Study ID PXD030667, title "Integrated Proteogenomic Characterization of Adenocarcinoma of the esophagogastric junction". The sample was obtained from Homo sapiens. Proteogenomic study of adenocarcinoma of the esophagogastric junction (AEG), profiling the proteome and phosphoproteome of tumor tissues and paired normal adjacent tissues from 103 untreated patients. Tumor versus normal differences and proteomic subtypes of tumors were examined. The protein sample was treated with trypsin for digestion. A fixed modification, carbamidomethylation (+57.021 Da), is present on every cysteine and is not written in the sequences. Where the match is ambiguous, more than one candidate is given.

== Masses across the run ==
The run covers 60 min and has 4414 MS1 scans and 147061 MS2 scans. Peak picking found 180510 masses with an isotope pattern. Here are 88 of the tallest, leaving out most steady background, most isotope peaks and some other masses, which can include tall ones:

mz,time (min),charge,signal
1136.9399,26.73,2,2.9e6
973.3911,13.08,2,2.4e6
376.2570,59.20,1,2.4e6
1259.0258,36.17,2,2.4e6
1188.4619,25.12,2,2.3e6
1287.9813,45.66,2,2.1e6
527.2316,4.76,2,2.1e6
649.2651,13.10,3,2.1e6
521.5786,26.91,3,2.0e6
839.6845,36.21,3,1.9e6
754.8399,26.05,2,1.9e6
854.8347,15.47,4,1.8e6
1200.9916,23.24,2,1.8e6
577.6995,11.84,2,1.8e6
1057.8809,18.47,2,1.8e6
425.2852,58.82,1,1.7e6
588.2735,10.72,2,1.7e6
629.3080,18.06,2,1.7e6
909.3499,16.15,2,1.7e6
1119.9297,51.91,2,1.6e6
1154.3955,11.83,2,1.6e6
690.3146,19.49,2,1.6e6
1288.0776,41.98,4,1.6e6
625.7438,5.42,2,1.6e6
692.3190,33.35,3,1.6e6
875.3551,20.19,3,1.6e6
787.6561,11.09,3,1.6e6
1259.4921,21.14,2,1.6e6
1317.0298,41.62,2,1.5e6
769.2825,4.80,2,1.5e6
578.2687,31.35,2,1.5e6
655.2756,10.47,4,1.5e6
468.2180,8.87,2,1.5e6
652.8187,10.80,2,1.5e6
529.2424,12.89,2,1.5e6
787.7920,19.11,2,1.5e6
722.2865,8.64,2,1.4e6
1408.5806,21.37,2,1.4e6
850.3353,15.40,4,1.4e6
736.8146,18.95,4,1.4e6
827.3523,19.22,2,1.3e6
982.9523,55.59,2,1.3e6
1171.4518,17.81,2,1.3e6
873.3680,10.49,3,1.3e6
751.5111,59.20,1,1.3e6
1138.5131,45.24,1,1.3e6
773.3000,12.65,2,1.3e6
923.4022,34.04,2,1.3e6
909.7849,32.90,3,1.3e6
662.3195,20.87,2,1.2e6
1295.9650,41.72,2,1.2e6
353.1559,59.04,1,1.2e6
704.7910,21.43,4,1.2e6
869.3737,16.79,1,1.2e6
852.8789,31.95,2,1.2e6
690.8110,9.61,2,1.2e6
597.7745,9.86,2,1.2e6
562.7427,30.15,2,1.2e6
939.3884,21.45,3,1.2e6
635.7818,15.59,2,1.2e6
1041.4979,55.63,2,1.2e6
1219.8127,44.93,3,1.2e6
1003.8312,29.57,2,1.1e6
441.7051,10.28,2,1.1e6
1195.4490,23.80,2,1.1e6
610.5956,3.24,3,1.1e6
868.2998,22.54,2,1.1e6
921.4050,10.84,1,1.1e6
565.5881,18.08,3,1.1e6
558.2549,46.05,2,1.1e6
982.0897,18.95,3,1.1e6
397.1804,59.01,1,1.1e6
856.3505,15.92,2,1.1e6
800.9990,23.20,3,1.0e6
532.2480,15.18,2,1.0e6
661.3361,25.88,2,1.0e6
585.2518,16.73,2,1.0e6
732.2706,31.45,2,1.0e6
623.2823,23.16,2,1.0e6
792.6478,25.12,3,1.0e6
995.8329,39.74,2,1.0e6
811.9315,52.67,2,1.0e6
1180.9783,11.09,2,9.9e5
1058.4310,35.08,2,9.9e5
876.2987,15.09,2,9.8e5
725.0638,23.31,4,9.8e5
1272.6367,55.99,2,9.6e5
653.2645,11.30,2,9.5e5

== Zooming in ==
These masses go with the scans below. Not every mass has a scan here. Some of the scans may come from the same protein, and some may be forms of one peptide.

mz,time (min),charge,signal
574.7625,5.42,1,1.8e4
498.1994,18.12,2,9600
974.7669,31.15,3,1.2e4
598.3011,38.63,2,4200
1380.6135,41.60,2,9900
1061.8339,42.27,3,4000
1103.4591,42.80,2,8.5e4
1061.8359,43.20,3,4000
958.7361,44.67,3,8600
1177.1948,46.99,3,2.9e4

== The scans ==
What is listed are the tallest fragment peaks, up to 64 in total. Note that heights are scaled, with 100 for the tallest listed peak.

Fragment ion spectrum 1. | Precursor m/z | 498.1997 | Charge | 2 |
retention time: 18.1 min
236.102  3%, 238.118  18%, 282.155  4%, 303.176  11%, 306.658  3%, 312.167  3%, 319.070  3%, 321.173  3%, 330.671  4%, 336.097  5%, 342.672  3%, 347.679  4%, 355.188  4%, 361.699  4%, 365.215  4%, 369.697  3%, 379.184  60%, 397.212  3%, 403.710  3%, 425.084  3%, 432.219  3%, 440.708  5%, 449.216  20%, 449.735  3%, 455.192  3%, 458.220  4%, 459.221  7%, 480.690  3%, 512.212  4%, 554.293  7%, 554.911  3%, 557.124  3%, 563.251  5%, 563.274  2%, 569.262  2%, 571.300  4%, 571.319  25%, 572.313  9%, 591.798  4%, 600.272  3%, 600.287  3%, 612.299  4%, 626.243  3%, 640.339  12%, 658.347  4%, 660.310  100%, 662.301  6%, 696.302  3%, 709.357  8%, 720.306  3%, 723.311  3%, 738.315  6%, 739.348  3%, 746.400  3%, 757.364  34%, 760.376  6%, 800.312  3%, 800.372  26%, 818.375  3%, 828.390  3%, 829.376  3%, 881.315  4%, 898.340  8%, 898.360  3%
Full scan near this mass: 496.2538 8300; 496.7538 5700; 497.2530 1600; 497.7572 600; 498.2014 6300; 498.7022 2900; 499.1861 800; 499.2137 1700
Leading candidate: S(ph)APPMEGAR, 99%
Protein: Prostate tumor-overexpressed gene 1 protein (PTOV1, Q86YD1)
Peak annotations:
mz,ion
303.176,y3 +GAR
432.219,y4 +E
563.251,y5 +M
660.310,y6 +P
757.364,y7 +P
379.184,y7^2+
828.390,y8 +A
336.097,b3 +S(ph)AP
739.348,y7-H2O
238.118,b3-H3PO4
723.311,b8-H3PO4
449.216,precursor-H3PO4^2+
455.192,PPME internal
512.212,PPMEG internal

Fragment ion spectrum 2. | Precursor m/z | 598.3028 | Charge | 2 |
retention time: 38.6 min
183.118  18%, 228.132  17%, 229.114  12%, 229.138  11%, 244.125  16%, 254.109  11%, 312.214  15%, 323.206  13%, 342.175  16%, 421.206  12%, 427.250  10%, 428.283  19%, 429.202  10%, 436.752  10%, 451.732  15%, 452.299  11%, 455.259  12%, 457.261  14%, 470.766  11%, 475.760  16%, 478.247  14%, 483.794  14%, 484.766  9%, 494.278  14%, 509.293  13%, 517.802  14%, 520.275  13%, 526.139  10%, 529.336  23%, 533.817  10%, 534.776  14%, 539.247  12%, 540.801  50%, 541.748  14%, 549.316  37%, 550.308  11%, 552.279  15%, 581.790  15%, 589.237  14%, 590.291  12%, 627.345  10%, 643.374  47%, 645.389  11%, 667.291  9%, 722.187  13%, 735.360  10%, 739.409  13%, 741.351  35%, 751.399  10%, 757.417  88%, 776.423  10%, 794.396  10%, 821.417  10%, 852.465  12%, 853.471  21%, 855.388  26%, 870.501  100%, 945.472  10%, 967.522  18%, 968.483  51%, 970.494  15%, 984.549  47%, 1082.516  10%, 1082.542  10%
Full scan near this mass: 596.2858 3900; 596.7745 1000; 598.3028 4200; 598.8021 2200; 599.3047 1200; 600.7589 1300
Leading candidate: LNLNNTVLS(ph)K, 98%
Protein: Bifunctional glutamate/proline--tRNA ligase (EPRS1, P07814)
Peak annotations:
mz,ion
741.351,y6
855.388,y7 +N
968.483,y8 +L
1082.516,y9 +N
228.132,b2 +LN
455.259,b4 +LN
428.283,y4-H3PO4
529.336,y5-H3PO4
643.374,y6-H3PO4
757.417,y7-H3PO4
870.501,y8-H3PO4
984.549,y9-H3PO4
323.206,b3-H2O
552.279,b5-NH3
751.399,b7-H2O
549.316,precursor-H3PO4^2+
342.175,NLN internal

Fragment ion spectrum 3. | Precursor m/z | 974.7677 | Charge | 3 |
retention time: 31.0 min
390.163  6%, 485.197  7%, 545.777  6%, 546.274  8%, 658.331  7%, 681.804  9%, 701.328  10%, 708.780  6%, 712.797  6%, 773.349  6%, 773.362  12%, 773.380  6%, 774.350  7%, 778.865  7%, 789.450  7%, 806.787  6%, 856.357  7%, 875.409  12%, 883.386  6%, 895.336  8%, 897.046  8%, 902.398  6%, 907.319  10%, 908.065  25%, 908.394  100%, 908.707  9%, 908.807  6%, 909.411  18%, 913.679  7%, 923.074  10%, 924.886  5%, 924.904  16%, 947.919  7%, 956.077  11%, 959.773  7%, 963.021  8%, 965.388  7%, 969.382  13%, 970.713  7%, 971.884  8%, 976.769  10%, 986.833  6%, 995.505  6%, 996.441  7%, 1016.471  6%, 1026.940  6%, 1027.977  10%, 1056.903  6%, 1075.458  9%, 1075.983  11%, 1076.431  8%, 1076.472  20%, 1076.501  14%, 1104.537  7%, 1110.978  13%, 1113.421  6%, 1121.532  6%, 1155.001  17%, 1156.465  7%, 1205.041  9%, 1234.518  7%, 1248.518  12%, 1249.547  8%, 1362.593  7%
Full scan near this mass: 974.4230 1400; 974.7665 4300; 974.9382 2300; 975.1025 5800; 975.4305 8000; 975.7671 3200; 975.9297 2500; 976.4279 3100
Leading candidate: SLPESTSAPASGPSDGS(ph)PQPCTHPPGPVK, 25% or SLPESTSAPASGPSDGSPQPCT(ph)HPPGPVK, 25% or SLPESTSAPASGPS(ph)DGSPQPCTHPPGPVK, 5%
The site of the modification is ambiguous.
Protein: NF-kappa-B inhibitor epsilon (NFKBIE, O00221), if the peptide is right
Peak annotations, assuming the first:
mz,ion
947.919,y18^2+
1026.940,y20^2+ +AS
1075.458,y21^2+ +P
1110.978,y22^2+ +A
1205.041,y24^2+ +TS
1248.518,y25^2+ +S
908.065,y27^3+ +PE
773.362,b8
1156.465,b23-NH3^2+

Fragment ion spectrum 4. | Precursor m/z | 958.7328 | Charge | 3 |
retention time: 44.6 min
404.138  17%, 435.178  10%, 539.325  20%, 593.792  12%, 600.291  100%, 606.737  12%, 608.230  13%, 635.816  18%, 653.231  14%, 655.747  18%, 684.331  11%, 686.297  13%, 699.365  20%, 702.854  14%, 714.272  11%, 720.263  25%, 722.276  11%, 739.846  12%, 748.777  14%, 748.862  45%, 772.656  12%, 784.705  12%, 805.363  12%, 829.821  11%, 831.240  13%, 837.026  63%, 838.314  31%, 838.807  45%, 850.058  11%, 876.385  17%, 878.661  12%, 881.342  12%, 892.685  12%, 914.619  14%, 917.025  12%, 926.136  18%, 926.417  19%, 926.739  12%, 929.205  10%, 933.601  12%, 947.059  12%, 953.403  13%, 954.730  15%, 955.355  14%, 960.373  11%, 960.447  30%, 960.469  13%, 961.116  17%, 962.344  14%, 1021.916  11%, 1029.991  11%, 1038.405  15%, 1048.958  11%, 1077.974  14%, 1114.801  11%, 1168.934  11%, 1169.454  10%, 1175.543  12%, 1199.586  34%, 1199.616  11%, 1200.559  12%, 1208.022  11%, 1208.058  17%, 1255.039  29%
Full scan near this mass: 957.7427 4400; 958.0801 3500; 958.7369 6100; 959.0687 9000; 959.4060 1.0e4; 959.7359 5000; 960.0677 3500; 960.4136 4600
Leading candidate: SYDPPCPGHWT(ph)PEAPGSGTTCPGLPR, 90%
Protein: Nucleolar protein 3 (NOL3, O60936)
Peak annotations:
mz,ion
539.325,y5
699.365,y6 +C
1199.586,y12
600.291,y12^2+
635.816,y13^2+ +A
748.862,y15^2+ +PE
1077.974,y20^2+
1255.039,y23^2+ +PPC
837.026,y23^3+
720.263,b6
838.314,b14^2+
739.846,y15-H2O^2+

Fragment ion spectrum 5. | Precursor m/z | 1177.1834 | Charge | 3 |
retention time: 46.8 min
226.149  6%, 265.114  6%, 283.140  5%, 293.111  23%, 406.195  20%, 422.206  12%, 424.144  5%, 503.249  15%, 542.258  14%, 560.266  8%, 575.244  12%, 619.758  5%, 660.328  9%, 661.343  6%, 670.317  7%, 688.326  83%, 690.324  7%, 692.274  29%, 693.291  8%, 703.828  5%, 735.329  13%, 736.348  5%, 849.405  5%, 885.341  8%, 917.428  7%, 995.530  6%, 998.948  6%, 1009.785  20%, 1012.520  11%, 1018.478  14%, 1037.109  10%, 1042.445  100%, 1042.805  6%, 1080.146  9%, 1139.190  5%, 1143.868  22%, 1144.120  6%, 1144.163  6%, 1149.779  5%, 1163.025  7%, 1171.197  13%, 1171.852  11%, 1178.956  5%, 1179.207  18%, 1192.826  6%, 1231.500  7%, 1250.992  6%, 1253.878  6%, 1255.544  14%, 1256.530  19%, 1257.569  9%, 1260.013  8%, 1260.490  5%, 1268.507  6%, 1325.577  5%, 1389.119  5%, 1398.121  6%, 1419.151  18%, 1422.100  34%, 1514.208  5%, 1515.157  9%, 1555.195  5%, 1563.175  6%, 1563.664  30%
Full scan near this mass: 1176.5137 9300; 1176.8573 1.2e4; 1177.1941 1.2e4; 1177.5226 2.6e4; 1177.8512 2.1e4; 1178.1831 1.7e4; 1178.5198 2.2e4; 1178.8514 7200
Leading candidate: no reliable match

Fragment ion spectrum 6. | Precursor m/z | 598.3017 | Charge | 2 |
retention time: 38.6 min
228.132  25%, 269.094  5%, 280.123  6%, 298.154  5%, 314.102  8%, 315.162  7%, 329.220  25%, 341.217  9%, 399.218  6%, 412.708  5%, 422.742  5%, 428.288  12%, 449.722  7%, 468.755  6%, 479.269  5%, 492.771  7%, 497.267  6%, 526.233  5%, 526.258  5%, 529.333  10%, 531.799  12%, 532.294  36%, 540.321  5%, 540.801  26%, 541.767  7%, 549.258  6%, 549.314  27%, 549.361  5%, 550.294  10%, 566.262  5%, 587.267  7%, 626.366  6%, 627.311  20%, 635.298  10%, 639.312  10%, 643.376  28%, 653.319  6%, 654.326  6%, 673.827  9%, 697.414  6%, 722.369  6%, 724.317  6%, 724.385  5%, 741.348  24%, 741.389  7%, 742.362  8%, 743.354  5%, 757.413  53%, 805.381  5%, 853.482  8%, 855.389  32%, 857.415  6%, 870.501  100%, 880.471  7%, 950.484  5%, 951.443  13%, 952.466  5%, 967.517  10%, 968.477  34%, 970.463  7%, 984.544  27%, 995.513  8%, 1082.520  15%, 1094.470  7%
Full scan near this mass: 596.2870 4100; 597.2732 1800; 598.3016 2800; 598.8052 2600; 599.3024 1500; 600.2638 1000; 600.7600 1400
Same precursor as scan 2 and at about the same time. Shared peaks include scan 2's b2, y6, y7, y8 and y9.
Leading candidate: LNLNNTVLS(ph)K, 99%
Protein: Bifunctional glutamate/proline--tRNA ligase (EPRS1, P07814)
Peak annotations:
mz,ion
526.258,y4
627.311,y5 +T
741.348,y6 +N
855.389,y7 +N
968.477,y8 +L
1082.520,y9 +N
541.767,y9^2+
228.132,b2 +LN
341.217,b3 +L
329.220,y3-H3PO4
428.288,y4-H3PO4
529.333,y5-H3PO4
643.376,y6-H3PO4
724.317,y6-NH3
757.413,y7-H3PO4
870.501,y8-H3PO4
950.484,y8-H2O
951.443,y8-NH3
984.544,y9-H3PO4
492.771,y9-H3PO4^2+
653.319,b6-NH3
549.314,precursor-H3PO4^2+
315.162,NTV internal

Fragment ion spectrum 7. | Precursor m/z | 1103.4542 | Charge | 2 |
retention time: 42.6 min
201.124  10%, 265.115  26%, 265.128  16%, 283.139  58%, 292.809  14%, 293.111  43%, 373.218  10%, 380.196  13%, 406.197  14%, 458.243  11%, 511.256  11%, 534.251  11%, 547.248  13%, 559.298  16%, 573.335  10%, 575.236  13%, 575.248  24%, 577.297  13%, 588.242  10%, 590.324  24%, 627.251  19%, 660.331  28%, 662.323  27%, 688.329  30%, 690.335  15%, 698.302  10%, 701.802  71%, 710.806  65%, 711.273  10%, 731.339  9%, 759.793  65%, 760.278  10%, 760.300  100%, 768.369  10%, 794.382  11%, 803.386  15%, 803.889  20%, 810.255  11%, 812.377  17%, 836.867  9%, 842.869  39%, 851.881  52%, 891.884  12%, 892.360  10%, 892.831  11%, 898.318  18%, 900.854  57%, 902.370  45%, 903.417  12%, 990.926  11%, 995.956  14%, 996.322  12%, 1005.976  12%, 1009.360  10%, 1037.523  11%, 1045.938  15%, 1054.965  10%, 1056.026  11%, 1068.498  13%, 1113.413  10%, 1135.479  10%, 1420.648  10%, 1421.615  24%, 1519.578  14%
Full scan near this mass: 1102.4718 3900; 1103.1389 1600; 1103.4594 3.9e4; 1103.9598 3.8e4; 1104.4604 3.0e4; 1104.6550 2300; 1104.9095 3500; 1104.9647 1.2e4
Leading candidate: EYIPGQPPLSQS(ph)SDSS(ph)PTR, 50% or EYIPGQPPLSQS(ph)SDS(ph)SPTR, 25% or EYIPGQPPLSQSS(ph)DSS(ph)PTR, 10%
The site of the modification is ambiguous.
Protein: Bifunctional glutamate/proline--tRNA ligase (EPRS1, P07814)
Peak annotations, assuming the first:
mz,ion
373.218,y3 +PTR
627.251,y5 +SS(ph)
996.322,y8 +S(ph)SD
711.273,y12^2+
759.793,y13^2+ +P
900.854,y16^2+ +PGQ
293.111,b2 +EY
406.197,b3 +I
688.329,b6 +PGQ
731.339,y7-H3PO4
898.318,y8-H3PO4
1113.413,y10-H3PO4
710.806,y13-H3PO4^2+
851.881,y16-H3PO4^2+
892.360,y16-NH3^2+
768.369,b7-NH3
265.115,a2
660.331,a6
283.139,PGQ internal
590.324,PGQPPL internal
760.300,y13^2+ M+1

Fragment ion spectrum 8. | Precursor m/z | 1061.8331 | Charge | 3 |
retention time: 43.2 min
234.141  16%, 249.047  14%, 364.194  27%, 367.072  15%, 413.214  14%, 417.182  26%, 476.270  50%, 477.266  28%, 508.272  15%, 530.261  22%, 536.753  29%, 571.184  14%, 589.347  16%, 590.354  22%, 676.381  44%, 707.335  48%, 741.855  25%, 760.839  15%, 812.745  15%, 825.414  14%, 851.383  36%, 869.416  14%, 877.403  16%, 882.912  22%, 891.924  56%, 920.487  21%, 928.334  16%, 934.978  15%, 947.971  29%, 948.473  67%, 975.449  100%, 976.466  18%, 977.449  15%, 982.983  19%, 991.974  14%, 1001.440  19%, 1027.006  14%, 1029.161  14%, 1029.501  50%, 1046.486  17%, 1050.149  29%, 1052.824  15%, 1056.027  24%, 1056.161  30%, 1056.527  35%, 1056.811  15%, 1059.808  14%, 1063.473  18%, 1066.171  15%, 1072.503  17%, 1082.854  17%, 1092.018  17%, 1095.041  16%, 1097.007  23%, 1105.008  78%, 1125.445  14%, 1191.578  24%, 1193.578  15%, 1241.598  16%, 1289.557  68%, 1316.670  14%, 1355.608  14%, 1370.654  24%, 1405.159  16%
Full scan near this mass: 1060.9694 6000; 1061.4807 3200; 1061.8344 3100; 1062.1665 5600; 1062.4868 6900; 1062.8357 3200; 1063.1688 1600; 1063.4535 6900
Leading candidate: TGQEYKPGNPPAEIGQNISSNS(ph)SASILESK, 60% or TGQEYKPGNPPAEIGQNISSNSS(ph)ASILESK, 25%
The site of the modification is ambiguous.
Protein: Bifunctional glutamate/proline--tRNA ligase (EPRS1, P07814), if the peptide is right
Peak annotations, assuming the first:
mz,ion
234.141,y2 +SK
476.270,y4 +LE
589.347,y5 +I
676.381,y6 +S
1001.440,y9 +S(ph)SA
1289.557,y12 +SSN
851.383,y16^2+
1105.008,y21^2+
707.335,b6
975.449,b9 +PGN
1072.503,b10 +P
536.753,b10^2+
741.855,b14^2+
947.971,b18^2+
1092.018,b21^2+ +SSN
1191.578,y12-H3PO4
1056.027,y21-H3PO4^2+
825.414,b16-H2O^2+
882.912,b17-NH3^2+
982.983,b19-NH3^2+
1029.161,precursor-H3PO4^3+
1056.161,precursor-NH3^3+
413.214,IGQN internal
508.272,PPAEI internal
1029.501,precursor-H3PO4^3+ M+1
1056.527,y21-H3PO4^2+ M+1

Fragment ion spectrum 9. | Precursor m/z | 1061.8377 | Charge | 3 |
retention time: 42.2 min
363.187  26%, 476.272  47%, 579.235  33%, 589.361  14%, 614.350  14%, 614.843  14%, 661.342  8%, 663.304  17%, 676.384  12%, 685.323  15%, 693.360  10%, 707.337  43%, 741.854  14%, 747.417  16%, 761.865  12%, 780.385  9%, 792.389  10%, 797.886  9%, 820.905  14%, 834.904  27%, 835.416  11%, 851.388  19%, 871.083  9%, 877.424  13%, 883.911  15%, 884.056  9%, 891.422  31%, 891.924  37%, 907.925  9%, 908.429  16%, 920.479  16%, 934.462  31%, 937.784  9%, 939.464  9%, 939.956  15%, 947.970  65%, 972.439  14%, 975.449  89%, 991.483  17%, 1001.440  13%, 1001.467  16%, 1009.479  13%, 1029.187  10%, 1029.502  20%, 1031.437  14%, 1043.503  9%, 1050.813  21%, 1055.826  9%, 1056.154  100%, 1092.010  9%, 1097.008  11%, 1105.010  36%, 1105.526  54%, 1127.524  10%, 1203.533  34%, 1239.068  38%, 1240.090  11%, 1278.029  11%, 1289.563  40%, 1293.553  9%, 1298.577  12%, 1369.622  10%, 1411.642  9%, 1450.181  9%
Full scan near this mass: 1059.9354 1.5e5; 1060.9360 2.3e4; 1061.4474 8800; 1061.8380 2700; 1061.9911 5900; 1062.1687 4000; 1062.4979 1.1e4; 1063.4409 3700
Leading candidate: TGQEYKPGNPPAEIGQNISSNS(ph)SASILESK, 45% or TGQEYKPGNPPAEIGQNISSNSS(ph)ASILESK, 45%
The site of the modification is ambiguous.
Protein: Bifunctional glutamate/proline--tRNA ligase (EPRS1, P07814)
Peak annotations, assuming the first:
mz,ion
363.187,y3 +ESK
476.272,y4 +L
589.361,y5 +I
676.384,y6 +S
747.417,y7 +A
1001.467,y9 +S(ph)S
1289.563,y12 +SSN
851.388,y16^2+
907.925,y17^2+ +I
972.439,y18^2+ +E
1105.010,y21^2+ +PPA
1239.068,y24^2+ +PGN
579.235,b5
707.337,b6 +K
975.449,b9 +PGN
1369.622,b13
685.323,b13^2+
741.854,b14^2+ +I
891.422,b17^2+ +GQN
947.970,b18^2+ +I
991.483,b19^2+ +S
1092.010,b21^2+ +SN
761.865,b15-NH3^2+
939.464,b18-NH3^2+
1029.187,precursor-H3PO4^3+
1055.826,precursor-H2O^3+
1056.154,precursor-NH3^3+
891.924,b17^2+ M+1
908.429,y17^2+ M+1

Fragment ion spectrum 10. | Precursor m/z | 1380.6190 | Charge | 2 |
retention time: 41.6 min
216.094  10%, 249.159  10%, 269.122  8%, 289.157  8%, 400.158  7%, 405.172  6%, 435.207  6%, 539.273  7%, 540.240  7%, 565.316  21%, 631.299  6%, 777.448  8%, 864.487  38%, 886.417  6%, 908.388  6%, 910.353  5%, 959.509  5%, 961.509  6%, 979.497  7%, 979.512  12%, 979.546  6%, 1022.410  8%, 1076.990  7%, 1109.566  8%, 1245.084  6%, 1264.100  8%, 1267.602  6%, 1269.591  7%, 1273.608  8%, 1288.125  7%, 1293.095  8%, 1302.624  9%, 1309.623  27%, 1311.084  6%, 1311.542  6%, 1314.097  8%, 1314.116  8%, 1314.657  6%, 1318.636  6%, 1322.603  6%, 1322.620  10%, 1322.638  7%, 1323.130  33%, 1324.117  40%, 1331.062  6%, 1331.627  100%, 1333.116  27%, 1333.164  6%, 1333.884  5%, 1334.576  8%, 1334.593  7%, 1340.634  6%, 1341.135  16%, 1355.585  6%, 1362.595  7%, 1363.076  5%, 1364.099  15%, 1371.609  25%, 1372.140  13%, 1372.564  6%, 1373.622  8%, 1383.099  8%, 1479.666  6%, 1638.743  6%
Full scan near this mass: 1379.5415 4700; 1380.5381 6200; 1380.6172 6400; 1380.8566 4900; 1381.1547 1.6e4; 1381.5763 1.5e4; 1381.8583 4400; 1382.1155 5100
Leading candidate: ERPT(ph)PSLNNNCTTSEDSLVLYNR, 20% or ERPTPS(ph)LNNNCTTSEDSLVLYNR, 15% or ERPTPSLNNNCTTS(ph)EDSLVLYNR, 15% or ERPTPSLNNNCT(ph)TSEDSLVLYNR, 5%
The site of the modification is ambiguous.
Protein: Bifunctional glutamate/proline--tRNA ligase (EPRS1, P07814), if the peptide is right
Peak annotations, assuming the first:
mz,ion
289.157,y2 +NR
565.316,y4 +LY
777.448,y6 +LV
864.487,y7 +S
979.512,y8 +D
435.207,y3-NH3
961.509,y8-H2O
269.122,b2-NH3
1331.627,precursor-H3PO4^2+
1371.609,precursor-H2O^2+

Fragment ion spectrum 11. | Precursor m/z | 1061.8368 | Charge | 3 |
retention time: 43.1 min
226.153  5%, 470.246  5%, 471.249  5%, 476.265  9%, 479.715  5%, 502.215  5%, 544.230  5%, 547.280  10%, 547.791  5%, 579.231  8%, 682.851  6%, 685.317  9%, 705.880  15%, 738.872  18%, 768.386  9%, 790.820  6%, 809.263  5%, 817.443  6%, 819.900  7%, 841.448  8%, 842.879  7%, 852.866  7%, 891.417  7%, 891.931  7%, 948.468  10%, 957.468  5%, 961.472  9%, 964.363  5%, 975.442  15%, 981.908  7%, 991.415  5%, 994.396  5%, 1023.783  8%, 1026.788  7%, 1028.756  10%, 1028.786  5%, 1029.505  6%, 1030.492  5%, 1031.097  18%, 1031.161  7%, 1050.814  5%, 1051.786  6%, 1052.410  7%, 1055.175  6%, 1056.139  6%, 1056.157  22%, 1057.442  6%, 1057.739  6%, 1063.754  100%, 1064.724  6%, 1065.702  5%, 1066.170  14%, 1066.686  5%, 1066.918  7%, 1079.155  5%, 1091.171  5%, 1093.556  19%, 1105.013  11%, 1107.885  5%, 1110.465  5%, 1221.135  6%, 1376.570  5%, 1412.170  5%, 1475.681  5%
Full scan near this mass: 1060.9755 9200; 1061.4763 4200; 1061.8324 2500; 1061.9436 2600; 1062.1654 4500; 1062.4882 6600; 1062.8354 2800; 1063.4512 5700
Leading candidate: TGQEYKPGNPPAEIGQNISS(ph)NSSASILESK, 15% or TGQEYKPGNPPAEIGQNIS(ph)SNSSASILESK, 15% or TGQEYKPGNPPAEIGQNISSNSS(ph)ASILESK, 10% or TGQEYKPGNPPAEIGQNISSNS(ph)SASILESK, 10%
The site of the modification is ambiguous.
Protein: Bifunctional glutamate/proline--tRNA ligase (EPRS1, P07814), if the peptide is right
Peak annotations, assuming the first:
mz,ion
476.265,y4
1105.013,y21^2+
579.231,b5
975.442,b9
685.317,b13^2+
891.417,b17^2+
1475.681,b28^2+
842.879,y16-NH3^2+
479.715,b9-NH3^2+
1056.157,precursor-NH3^3+

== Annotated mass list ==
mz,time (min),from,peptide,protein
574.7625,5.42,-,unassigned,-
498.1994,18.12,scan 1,S(ph)APPMEGAR,PTOV1
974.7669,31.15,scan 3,SLPESTSAPASGPSDGS(ph)PQPCTHPPGPVK (only a guess),"NFKBIE, if the peptide is right"
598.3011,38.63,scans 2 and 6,LNLNNTVLS(ph)K,EPRS1
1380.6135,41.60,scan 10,ERPT(ph)PSLNNNCTTSEDSLVLYNR (only a guess),"EPRS1, if the peptide is right"
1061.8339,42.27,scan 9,TGQEYKPGNPPAEIGQNISSNS(ph)SASILESK (site uncertain),EPRS1
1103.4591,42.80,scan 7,EYIPGQPPLSQS(ph)SDSS(ph)PTR (site uncertain),EPRS1
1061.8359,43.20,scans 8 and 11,TGQEYKPGNPPAEIGQNISSNS(ph)SASILESK (uncertain),"EPRS1, if the peptide is right"
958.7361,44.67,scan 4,SYDPPCPGHWT(ph)PEAPGSGTTCPGLPR,NOL3
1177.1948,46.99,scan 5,unassigned,-

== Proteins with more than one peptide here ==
- Scans 2, 6, 7 and 9: 3 peptides of Bifunctional glutamate/proline--tRNA ligase (EPRS1, P07814). These scans cover residues 426-435, 795-824 and 871-889 of its 1512 residues. Scans 8, 10 and 11 may belong here too.